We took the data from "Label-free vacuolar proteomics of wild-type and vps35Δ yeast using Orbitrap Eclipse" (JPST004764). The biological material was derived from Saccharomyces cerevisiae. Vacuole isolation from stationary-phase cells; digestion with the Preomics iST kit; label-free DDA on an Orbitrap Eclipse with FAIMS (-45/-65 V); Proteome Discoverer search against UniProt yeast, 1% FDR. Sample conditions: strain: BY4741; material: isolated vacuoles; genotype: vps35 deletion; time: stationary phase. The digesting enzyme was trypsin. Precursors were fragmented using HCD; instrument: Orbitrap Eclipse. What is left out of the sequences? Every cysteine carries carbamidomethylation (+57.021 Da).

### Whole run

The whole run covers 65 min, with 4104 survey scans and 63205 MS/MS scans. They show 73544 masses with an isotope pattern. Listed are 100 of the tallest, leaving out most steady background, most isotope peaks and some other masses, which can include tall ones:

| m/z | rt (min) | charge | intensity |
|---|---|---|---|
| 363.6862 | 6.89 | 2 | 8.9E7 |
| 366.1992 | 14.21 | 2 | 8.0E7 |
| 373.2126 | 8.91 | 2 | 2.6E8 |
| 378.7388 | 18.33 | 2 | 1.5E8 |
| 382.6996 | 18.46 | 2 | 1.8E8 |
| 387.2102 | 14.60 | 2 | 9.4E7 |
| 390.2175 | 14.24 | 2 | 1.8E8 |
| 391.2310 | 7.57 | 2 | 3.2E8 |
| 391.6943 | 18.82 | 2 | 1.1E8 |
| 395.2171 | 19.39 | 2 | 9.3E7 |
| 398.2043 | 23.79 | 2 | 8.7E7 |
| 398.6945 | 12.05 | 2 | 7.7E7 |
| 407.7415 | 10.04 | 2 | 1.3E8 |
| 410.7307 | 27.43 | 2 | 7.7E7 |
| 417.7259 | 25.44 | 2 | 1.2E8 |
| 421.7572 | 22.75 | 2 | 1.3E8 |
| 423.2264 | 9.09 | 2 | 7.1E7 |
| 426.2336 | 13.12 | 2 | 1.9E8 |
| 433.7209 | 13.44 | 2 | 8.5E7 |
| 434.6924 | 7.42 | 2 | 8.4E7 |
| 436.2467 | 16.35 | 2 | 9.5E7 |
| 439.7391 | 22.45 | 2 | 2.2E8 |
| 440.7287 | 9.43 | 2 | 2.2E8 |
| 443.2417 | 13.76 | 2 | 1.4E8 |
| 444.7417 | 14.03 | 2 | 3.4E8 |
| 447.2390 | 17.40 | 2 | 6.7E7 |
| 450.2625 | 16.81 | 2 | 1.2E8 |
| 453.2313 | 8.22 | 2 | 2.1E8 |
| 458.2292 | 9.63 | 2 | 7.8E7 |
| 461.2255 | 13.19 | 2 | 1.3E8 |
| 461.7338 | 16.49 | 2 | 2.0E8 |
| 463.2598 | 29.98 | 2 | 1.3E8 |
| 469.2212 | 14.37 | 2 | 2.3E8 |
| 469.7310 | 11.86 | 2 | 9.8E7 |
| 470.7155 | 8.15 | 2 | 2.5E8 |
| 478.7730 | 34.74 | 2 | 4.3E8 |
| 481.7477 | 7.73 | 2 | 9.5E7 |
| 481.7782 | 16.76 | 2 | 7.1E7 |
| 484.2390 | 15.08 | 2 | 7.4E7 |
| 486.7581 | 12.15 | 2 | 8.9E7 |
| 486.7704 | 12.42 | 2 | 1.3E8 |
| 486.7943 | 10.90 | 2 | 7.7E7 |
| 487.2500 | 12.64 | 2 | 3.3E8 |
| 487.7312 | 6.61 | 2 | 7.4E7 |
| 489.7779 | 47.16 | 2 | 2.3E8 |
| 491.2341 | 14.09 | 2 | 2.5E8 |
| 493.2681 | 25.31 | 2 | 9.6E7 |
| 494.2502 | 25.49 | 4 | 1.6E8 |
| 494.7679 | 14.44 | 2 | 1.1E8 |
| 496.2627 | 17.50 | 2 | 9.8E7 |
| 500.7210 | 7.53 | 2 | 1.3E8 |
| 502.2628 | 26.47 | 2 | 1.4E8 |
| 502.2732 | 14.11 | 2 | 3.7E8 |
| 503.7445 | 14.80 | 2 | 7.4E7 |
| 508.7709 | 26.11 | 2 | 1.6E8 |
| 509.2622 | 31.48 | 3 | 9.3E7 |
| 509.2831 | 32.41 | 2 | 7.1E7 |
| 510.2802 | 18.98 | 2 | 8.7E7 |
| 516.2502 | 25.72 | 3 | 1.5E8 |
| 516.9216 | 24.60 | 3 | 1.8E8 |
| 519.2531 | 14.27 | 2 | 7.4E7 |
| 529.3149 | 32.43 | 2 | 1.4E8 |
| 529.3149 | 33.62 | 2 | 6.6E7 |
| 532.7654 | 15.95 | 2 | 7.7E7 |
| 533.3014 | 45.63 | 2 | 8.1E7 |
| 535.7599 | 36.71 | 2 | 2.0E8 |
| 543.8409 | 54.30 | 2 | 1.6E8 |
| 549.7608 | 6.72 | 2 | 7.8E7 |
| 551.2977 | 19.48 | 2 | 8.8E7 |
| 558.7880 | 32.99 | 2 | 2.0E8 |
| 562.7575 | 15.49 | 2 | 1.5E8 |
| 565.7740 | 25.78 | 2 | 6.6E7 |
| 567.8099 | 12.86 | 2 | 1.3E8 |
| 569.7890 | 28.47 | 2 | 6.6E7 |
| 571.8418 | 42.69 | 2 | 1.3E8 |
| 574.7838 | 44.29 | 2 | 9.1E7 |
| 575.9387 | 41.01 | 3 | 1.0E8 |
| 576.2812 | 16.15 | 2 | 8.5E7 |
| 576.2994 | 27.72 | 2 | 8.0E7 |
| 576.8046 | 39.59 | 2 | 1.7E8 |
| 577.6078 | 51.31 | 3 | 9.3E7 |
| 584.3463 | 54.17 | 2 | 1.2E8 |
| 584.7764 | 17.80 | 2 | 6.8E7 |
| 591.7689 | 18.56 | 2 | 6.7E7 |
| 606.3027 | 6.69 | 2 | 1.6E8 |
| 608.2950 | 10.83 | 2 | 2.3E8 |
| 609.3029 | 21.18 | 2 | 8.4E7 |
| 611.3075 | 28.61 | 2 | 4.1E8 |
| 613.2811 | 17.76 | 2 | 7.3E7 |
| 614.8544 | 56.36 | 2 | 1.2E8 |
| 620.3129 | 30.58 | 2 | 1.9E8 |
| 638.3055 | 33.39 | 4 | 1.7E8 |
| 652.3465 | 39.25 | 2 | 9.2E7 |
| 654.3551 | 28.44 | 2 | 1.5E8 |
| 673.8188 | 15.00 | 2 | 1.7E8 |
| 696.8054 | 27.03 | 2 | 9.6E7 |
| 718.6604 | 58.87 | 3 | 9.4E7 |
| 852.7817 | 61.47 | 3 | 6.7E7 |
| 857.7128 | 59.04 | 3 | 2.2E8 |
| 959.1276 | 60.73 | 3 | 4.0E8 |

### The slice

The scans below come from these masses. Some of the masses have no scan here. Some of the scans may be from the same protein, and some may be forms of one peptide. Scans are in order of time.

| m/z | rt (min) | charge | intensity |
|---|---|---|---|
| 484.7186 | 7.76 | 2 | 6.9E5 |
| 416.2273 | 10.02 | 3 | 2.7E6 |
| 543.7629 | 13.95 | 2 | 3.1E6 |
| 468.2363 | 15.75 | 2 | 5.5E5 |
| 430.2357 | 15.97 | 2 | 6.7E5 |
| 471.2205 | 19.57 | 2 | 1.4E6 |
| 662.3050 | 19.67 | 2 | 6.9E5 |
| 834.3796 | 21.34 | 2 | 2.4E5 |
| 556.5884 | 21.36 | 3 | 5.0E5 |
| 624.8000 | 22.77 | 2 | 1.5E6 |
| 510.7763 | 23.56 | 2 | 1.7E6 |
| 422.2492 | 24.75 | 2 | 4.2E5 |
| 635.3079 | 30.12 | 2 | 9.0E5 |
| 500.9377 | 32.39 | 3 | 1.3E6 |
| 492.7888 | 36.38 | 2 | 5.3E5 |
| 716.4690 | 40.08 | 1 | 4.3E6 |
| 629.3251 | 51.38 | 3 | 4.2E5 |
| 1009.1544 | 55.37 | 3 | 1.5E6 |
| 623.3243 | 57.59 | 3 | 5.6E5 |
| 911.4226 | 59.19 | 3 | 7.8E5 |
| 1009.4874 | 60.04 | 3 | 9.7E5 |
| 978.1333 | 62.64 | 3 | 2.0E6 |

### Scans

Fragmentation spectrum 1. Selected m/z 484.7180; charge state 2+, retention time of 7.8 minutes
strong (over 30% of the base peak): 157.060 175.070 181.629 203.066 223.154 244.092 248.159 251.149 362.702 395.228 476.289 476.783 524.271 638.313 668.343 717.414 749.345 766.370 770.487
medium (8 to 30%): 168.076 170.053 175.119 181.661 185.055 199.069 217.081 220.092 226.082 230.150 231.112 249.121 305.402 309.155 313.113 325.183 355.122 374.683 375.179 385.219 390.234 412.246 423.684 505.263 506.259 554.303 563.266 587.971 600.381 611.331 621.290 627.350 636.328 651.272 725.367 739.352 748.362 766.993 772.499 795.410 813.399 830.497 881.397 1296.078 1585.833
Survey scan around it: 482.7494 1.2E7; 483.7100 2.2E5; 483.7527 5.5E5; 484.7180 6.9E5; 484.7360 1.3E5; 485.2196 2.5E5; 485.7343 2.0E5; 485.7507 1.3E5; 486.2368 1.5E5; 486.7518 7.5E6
Matches:
1) SDQNEFTK | 99%
Identified fragments: a2 175.070, b2-H2O 185.055, b2 203.066, y2-H2O 230.150, y2 248.159, b3-H2O 313.113, y6-H2O++ 374.683, y6-NH3++ 375.179, y3 395.228, y4-H2O 506.259, y4 524.271, y5-NH3 621.290, y5 638.313, y6-H2O 748.362, y6-NH3 749.345, y6 766.370, y7 881.397

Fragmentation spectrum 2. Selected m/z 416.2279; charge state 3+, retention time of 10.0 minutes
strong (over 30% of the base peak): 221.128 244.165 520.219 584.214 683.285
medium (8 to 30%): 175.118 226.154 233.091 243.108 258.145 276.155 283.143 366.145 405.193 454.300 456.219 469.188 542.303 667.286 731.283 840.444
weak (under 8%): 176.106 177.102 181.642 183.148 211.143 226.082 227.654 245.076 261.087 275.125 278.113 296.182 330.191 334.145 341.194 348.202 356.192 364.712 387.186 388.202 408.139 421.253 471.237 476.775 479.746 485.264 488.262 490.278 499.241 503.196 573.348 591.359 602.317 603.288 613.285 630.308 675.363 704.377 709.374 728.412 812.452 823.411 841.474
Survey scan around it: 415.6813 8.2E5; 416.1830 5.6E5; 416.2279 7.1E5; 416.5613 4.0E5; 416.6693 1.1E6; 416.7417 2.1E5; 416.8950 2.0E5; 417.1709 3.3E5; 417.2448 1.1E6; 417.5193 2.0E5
Matches:
1) YNQLHHPLPK | 99%
Identified fragments: y2-H2O 226.154, y4++ 227.654, y2 244.165, b2-NH3 261.087, b2 278.113, y5++ 296.182, y6++ 364.712, y7++ 421.253, y4 454.300, y8-NH3++ 476.775, y9++ 542.303, y5 591.359, y6 728.412

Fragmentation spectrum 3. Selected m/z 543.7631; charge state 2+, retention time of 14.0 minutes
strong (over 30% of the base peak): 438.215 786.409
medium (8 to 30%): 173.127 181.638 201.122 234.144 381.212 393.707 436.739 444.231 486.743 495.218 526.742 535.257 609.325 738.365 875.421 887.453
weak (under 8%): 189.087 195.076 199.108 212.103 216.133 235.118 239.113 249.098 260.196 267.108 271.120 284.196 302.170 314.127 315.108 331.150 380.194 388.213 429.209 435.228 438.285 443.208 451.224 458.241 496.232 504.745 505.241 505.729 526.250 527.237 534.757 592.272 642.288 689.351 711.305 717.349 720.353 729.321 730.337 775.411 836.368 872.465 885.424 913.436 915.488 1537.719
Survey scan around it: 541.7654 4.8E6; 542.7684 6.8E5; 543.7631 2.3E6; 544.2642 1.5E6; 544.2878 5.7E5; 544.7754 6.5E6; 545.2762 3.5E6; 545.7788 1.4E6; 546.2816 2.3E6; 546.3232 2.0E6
Matches:
1) NPHEIDFSK | 99%
Identified fragments: b2-NH3 195.076, b2 212.103, y2-H2O 216.133, y2 234.144, internal PH 235.118, internal HE-CO 239.113, internal HE-H2O 249.098, internal HE 267.108, b3-H2O 331.150, internal HEI 380.194, y3 381.212, y7-H2O++ 429.209, y7++ 438.215, y8++ 486.743, internal HEID 495.218, precursor-H2O++ 534.757, internal PHEID 592.272, y5 609.325, y6-H2O 720.353, y6 738.365, y7 875.421

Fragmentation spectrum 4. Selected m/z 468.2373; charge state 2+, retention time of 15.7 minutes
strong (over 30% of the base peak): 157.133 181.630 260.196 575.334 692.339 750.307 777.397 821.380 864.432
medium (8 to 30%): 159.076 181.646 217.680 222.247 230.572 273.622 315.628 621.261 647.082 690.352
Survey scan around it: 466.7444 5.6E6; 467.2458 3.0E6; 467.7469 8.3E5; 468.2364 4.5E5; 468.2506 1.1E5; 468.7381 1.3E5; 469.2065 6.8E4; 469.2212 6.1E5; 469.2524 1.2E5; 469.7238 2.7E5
Matches:
1) ASSDSLDLK | 99%
Identified fragments: b2 159.076, y2 260.196, y5 575.334, y7 777.397, y8 864.432

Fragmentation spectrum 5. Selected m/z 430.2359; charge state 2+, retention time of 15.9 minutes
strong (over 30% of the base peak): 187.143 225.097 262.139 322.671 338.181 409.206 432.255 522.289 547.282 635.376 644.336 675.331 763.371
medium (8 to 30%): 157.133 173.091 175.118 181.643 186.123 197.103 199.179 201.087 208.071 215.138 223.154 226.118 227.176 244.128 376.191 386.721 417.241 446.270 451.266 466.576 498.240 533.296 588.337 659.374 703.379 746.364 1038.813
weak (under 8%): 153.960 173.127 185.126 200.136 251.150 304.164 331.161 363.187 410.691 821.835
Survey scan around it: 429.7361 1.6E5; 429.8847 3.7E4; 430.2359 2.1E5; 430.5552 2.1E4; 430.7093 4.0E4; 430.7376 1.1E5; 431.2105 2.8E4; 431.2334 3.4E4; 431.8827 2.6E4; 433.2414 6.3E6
Matches:
1) SHILFDK | 99%
Identified fragments: a2 197.103, b2 225.097, y2-H2O 244.128, y2 262.139, b3 338.181, y6++ 386.721, y3 409.206, b4 451.266, y4 522.289, y5 635.376

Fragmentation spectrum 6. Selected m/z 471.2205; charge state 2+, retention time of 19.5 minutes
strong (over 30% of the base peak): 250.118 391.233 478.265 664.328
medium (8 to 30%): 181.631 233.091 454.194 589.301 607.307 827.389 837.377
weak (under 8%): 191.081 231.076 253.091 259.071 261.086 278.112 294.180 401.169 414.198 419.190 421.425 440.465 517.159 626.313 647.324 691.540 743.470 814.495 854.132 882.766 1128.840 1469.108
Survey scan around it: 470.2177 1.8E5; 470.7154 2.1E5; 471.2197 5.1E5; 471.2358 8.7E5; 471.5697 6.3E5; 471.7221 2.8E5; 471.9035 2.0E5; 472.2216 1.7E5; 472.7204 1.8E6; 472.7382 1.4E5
Matches:
1) NYGESPFK | 99%
Identified fragments: a2 250.118, b2-NH3 261.086, b2 278.112, y2 294.180, y3 391.233, y7++ 414.198, y4 478.265, y5-H2O 589.301, y5 607.307, y6 664.328, y7 827.389

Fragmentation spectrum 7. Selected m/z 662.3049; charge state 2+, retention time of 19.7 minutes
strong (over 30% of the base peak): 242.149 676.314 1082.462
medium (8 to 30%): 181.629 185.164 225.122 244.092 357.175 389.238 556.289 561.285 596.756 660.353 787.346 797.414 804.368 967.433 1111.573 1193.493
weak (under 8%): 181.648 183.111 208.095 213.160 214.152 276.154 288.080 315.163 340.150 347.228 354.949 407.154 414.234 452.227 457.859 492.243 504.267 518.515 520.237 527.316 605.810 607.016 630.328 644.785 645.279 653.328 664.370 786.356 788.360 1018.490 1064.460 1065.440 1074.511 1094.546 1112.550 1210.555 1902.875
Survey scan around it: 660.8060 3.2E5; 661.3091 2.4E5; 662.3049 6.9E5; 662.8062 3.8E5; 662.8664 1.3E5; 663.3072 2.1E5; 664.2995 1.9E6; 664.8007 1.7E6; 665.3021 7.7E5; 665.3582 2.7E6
Matches:
1) LQDYQN(deam)GDLEK | 99%
Identified fragments: a2 214.152, b2-NH3 225.122, b2 242.149, internal QD 244.092, y2 276.154, internal N(deam)GD 288.080, b3-NH3 340.150, b3 357.175, y3 389.238, internal QDY 407.154, a4 492.243, y4 504.267, b4 520.237, y5 561.285, y10-H2O++ 596.756, y6 676.314, y7-H2O 786.356, y7-NH3 787.346, y7 804.368, y8 967.433, y9-NH3 1065.440, y9 1082.462, y10-NH3 1193.493

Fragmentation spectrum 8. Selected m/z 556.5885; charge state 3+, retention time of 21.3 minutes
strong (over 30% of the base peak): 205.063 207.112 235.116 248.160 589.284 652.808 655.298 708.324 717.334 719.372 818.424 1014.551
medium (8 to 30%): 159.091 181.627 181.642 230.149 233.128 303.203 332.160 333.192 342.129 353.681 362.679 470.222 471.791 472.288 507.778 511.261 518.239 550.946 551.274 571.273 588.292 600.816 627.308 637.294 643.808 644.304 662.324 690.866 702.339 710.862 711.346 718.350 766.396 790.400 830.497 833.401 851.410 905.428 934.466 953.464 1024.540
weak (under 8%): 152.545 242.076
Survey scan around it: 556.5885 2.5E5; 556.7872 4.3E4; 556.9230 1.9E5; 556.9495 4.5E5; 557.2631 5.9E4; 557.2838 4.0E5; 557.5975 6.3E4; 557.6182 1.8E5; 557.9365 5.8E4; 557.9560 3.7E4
Matches:
1) AYEEGNVDKAEEWK | 99%
Identified fragments: immonium W 159.091, a2 207.112, y2 333.192, y9-NH3++ 551.274, y10++ 588.292, y11-H2O++ 643.808, y5-H2O 644.304, y11++ 652.808, y5 662.324, y12-H2O++ 708.324, y12++ 717.334, y6 790.400, y7 905.428
Another precursor seems to contribute: HPYAWPVTKPEDTK, 3+, precursor 556.95. Ions: y2 248.160, y5 589.284, b5 655.298, y7 818.424, y9 1014.551

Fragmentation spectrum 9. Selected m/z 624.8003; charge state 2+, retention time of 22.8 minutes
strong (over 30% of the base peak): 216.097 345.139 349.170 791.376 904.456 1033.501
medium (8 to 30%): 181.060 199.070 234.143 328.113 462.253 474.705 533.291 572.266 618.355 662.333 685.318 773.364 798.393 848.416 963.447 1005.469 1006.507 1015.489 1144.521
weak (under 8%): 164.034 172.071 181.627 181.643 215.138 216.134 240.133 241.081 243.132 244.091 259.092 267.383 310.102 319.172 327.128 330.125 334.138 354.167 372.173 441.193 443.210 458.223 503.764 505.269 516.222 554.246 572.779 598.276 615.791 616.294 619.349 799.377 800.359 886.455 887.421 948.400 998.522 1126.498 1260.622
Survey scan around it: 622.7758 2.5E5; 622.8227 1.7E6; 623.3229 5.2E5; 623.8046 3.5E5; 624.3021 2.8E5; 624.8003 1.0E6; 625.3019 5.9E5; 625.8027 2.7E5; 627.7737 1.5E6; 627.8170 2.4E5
Matches:
1) SQELEEAIDSK | 99%
Identified fragments: b2-NH3 199.070, internal EL-CO 215.138, b2 216.097, y2-H2O 216.134, y2 234.143, internal EE-H2O 241.081, internal EL 243.132, internal EE 259.092, b3-H2O 327.128, b3-NH3 328.113, b3 345.139, y3 349.170, internal ELE-H2O 354.167, internal ELE 372.173, b4-NH3 441.193, internal LEEA 443.210, b4 458.223, y4 462.253, y5 533.291, precursor-H2O++ 615.791, precursor-H2O++ iso1 616.294, y6 662.333, y7-H2O 773.364, y7 791.376, y8-H2O 886.455, y8 904.456, y9-H2O 1015.489, y9 1033.501

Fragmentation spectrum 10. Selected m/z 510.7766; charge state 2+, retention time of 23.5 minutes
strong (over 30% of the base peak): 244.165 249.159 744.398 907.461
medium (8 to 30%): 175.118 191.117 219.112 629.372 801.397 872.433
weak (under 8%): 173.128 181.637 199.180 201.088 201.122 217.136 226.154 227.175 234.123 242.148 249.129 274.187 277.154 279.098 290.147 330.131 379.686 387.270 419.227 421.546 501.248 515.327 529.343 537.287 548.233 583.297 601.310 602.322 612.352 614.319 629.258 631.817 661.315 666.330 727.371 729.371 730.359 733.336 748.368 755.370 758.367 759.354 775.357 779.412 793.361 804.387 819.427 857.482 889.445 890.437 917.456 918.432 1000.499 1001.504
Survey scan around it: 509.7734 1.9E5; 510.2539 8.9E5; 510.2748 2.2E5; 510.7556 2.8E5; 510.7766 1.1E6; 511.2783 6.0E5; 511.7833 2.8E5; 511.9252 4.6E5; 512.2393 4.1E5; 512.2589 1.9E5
Matches:
1) LYDNQLVR | 99%
Identified fragments: y1 175.118, internal QL 242.148, a2 249.159, y2 274.187, b2 277.154, internal YD 279.098, y3 387.270, y4 515.327, y5 629.372, y6-NH3 727.371, y6 744.398, y7-H2O 889.445, y7-NH3 890.437, y7 907.461

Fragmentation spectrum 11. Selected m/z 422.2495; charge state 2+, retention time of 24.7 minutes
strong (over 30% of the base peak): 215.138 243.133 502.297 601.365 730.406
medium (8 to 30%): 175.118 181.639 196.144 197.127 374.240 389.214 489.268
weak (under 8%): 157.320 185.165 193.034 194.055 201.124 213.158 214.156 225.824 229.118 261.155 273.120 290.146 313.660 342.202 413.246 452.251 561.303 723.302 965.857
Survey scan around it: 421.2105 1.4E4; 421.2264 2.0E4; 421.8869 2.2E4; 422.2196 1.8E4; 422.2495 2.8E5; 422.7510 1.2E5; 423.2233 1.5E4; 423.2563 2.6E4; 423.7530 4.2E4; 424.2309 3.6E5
Matches:
1) LEVIVDR | 99%
Identified fragments: y1 175.118, internal VI-CO 185.165, internal EV-CO 201.124, internal VI 213.158, a2 215.138, internal EV 229.118, b2 243.133, y2-NH3 273.120, y2 290.146, b3 342.202, y3 389.214, precursor-H2O++ 413.246, y4 502.297, y5 601.365, y6 730.406

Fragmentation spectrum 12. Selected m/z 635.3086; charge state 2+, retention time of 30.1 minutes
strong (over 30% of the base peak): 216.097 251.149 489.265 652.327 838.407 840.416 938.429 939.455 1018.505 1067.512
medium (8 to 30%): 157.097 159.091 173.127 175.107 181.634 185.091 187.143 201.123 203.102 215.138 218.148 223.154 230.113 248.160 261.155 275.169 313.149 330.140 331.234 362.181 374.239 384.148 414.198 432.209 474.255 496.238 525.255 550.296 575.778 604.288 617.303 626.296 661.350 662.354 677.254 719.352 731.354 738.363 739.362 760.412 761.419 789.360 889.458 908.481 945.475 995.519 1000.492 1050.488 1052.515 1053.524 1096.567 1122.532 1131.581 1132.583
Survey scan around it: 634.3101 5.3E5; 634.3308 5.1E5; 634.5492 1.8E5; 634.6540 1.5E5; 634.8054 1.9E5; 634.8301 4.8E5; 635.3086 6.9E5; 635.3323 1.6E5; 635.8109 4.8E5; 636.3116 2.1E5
Matches:
1) TTQTWYDINK | 99%
Identified fragments: immonium W 159.091, a2 175.107, b2-H2O 185.091, b2 203.102, y2 261.155, b3-H2O 313.149, y3 374.239, b4-H2O 414.198, b4 432.209, y4 489.265, y8-H2O++ 525.255, y9-H2O++ 575.778, precursor-H2O++ 626.296, y5 652.327, y6 838.407, y7 939.455, y8-NH3 1050.488, y8 1067.512

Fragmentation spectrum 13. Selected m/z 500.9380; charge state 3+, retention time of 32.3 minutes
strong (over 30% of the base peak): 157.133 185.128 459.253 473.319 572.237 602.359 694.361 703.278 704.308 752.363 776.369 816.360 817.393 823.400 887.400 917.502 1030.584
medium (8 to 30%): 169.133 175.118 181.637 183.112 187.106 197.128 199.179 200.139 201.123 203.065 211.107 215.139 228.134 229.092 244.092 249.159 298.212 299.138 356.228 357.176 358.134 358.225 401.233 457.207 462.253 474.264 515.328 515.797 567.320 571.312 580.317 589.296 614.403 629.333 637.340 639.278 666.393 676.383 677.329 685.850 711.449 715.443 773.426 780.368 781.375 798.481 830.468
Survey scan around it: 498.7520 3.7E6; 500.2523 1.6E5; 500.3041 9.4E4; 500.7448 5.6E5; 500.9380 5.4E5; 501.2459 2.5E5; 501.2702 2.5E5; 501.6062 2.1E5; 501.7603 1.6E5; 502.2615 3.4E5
Matches:
1) LNNEISDLEGLRK | 99%
Identified fragments: a2 200.139, b2-NH3 211.107, b2 228.134, internal NEI 357.176, internal NNE 358.134, y6++ 358.225, y8++ 459.253, y4 473.319, y9++ 515.797, y10-H2O++ 571.312, y10++ 580.317, y5 602.359, y11++ 637.340, y12-NH3++ 685.850, y12++ 694.361, y6 715.443, y7 830.468, y8 917.502, y9 1030.584

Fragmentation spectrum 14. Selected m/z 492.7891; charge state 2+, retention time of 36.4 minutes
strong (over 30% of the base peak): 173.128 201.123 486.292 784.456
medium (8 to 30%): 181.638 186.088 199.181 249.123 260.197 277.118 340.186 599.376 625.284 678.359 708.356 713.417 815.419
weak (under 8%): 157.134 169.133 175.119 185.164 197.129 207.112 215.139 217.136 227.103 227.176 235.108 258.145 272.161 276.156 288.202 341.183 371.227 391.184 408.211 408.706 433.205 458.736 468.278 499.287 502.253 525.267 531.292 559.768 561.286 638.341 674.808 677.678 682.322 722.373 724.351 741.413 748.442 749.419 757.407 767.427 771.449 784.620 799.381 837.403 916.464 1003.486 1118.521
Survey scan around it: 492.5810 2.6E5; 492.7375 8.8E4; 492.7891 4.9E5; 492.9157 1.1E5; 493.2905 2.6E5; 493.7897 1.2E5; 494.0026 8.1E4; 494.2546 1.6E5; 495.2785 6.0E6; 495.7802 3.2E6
Matches:
1) SLANLPELK | 99%
Identified fragments: a2 173.128, internal AN 186.088, b2 201.123, internal PE 227.103, y2 260.197, b3 272.161, internal LPE 340.186, y3-H2O 371.227, y4-H2O 468.278, y4 486.292, b5 499.287, y5 599.376, b7-NH3 708.356, y6 713.417, y7-NH3 767.427, y7 784.456

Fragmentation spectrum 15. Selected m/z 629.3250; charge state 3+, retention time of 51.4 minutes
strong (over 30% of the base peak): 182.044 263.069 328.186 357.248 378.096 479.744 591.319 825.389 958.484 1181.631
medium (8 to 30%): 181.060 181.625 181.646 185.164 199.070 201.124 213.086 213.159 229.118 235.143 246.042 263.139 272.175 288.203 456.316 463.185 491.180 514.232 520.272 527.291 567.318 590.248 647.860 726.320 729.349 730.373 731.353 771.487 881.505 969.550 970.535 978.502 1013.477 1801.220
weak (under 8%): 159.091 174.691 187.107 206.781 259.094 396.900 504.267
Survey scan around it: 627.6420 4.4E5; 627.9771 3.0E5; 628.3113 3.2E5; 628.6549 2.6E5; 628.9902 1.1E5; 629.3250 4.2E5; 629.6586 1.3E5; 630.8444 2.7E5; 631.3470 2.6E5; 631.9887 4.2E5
Matches:
1) DM(ox)DIVIPDVNYHVPIK at M+2 | 99%
Identified fragments: b2-CH4SO 199.070, b2 263.069, internal DIV 328.186, y3 357.248, b3 378.096, y4 456.316, a4 463.185, b4 491.180, b5 590.248, y10++ 591.319, y11++ 647.860, internal PDVNYH 726.320, y8 969.550, y10 1181.631

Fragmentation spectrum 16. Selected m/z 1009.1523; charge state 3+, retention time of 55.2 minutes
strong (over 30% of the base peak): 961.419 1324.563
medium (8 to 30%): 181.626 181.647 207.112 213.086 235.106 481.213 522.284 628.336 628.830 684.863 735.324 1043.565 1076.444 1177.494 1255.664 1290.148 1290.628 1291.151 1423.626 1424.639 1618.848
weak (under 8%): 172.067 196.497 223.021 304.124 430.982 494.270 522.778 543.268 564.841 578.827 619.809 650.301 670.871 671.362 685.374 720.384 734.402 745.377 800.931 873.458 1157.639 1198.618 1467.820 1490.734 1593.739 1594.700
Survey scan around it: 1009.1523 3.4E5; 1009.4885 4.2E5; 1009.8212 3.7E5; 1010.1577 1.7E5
Matches:
1) YAPDPPITHNVNIGIVFTDPESSEEAGR | 90%
Identified fragments: a2 207.112, internal PD 213.086, b2 235.106, y9++ 481.213, y7 735.324, b14++ 745.377, y9 961.419, y10 1076.444, y11 1177.494, y24++ 1290.148, y12 1324.563, y13 1423.626, y13 iso1 1424.639, y15 1593.739

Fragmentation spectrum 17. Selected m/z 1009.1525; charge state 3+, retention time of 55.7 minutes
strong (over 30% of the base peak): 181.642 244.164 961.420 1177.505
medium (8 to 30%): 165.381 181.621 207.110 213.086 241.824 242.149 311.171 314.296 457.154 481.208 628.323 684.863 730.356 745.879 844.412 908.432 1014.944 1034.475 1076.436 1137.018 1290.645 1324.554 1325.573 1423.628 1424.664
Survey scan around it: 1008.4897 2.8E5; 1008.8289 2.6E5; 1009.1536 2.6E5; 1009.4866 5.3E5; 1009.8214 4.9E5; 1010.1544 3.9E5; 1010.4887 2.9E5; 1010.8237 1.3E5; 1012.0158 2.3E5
Same precursor as scan 16 and at about the same time. The peaks in common include scan 16's y9, y9++, y10, y11, y12 and y13.
Matches:
1) YAPDPPITHNVNIGIVFTDPESSEEAGR | 60%
2) another sequence or form | 40%
Identified fragments: a2 207.110, y9++ 481.208, y9 961.420, y10 1076.436, y11 1177.505, y12 1324.554, y13 1423.628

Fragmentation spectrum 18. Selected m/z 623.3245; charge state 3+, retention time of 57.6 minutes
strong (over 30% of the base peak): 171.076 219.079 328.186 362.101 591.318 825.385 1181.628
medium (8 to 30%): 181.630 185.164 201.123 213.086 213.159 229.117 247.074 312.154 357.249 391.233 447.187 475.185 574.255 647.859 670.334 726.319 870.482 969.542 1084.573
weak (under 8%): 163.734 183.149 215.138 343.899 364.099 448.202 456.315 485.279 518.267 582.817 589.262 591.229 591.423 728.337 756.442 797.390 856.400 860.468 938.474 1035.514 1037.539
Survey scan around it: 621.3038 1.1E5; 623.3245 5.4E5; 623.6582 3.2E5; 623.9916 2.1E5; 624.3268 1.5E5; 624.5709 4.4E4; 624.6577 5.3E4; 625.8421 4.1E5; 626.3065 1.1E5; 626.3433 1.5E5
Matches:
1) DMDIVIPDVNYHVPIK | 99%
Identified fragments: internal IV-CO 185.164, internal DI-CO 201.123, internal PD 213.086, internal IV 213.159, a2 219.079, internal DI 229.117, b2 247.074, internal PDV 312.154, internal DIV 328.186, y3 357.249, b3 362.101, a4 447.187, y4 456.315, b4 475.185, y8++ 485.279, b5 574.255, internal PDVNY 589.262, y10++ 591.318, y11++ 647.859, internal PDVNYH 726.319, y6 756.442, y7 870.482, y8 969.542, y9 1084.573, y10 1181.628

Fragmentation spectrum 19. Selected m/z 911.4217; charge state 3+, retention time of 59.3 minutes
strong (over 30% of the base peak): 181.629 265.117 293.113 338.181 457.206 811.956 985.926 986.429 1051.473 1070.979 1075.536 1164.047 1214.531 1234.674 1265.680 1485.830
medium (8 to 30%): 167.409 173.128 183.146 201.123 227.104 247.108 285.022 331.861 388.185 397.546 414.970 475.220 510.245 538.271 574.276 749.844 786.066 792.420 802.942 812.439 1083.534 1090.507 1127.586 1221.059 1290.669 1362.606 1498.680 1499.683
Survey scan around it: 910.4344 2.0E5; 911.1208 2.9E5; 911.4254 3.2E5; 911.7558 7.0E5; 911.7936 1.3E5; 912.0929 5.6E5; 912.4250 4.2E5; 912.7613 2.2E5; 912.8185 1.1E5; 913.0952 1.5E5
Matches:
1) EYLSVGISDGNVHFYPCEELFEK | 90%
Identified fragments: a2 265.117, b2 293.113, b3-H2O 388.185, b4-H2O 475.220, b5-H2O 574.276, y11++ 749.844, y16++ 985.926, y16++ iso1 986.429, y8 1051.473, y18++ 1070.979, y20++ 1164.047, y9 1214.531, y11 1498.680, y11 iso1 1499.683

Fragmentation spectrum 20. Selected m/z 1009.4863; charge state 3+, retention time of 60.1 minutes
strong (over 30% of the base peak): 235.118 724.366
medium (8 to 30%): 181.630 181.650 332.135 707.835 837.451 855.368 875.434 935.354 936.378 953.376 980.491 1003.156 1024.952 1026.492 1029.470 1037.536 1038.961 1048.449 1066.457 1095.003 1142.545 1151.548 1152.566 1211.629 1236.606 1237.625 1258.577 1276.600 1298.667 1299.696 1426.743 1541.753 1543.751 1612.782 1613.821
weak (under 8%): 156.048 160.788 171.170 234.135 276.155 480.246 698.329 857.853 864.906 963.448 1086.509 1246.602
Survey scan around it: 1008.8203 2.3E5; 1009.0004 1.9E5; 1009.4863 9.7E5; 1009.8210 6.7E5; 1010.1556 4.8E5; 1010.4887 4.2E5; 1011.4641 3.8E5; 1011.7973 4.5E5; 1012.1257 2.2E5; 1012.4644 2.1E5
Matches:
1) HPDWSNTDIPIHADGASGGFIIPFGFEK at M+1 | 90%
Identified fragments: b2 235.118, y2 276.155, b3-H2O 332.135, y4 480.246, b12-H2O++ 698.329, y6 724.366, y7 837.451, y17++ 875.434, b8-H2O 935.354, b8 953.376, y19++ 980.491, precursor-H2O+++ 1003.156, b20-H2O++ 1029.470, b9-H2O 1048.449, b9 1066.457, b21-NH3++ 1086.509, b21++ 1095.003, b22-H2O++ 1142.545, b22++ 1151.548, y11 1211.629, y24-H2O++ 1236.606, b11-H2O 1258.577, b11 1276.600, y12 1298.667, y14 1426.743, y15 1541.753, y16 1612.782

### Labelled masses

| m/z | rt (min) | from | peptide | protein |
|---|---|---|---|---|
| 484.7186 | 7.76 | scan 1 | SDQNEFTK | OSH3 |
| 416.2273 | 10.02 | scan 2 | YNQLHHPLPK | CPR8 |
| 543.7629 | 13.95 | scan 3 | NPHEIDFSK | AGP2 |
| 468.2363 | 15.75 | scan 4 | ASSDSLDLK | CPR8 |
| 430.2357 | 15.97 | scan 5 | SHILFDK | OSH3 |
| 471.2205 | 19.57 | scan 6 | NYGESPFK | AGP2 |
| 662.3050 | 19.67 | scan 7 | LQDYQN(deam)GDLEK | CPR8 |
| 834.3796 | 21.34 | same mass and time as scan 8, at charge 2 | AYEEGNVDKAEEWK | OSH3 |
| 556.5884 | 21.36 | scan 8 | AYEEGNVDKAEEWK | OSH3 |
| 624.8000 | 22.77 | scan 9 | SQELEEAIDSK | DEP1 |
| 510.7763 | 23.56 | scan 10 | LYDNQLVR | DEP1 |
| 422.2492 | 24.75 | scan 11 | LEVIVDR | DEP1 |
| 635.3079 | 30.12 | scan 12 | TTQTWYDINK | DEP1 |
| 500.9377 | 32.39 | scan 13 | LNNEISDLEGLRK | DEP1 |
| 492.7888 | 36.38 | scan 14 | SLANLPELK | DEP1 |
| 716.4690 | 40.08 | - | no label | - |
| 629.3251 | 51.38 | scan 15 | DM(ox)DIVIPDVNYHVPIK at M+2 | DEP1 |
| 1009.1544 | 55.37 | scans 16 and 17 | YAPDPPITHNVNIGIVFTDPESSEEAGR | CPR8 |
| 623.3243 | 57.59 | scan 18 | DMDIVIPDVNYHVPIK | DEP1 |
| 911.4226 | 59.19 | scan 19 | EYLSVGISDGNVHFYPCEELFEK | MAK11 |
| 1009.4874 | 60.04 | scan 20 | HPDWSNTDIPIHADGASGGFIIPFGFEK at M+1 | GAD1 |
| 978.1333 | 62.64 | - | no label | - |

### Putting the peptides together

- Scans 1, 5 and 8: 3 peptides of Oxysterol-binding protein homolog 3 (OSH3, P38713). These scans cover residues 549-556, 830-836 and 928-941 of its 996 residues.
- Scans 2, 4, 7 and 16: 4 peptides of Peptidyl-prolyl cis-trans isomerase CYP8 (CPR8, P53728). These scans cover residues 29-37, 40-67, 234-244 and 265-274 of its 308 residues. Scan 17 may belong here too.
- Scans 3 and 6: 2 peptides of General amino acid permease AGP2 (AGP2, P38090). These scans cover residues 263-270 and 565-573 of its 596 residues.
- Scans 9, 10, 11, 12, 13, 14, 15 and 18: 7 peptides of Transcriptional regulatory protein DEP1 (DEP1, P31385). These scans cover residues 61-69, 120-130, 200-207, 282-291, 295-310, 356-362 and 365-377 of its 405 residues.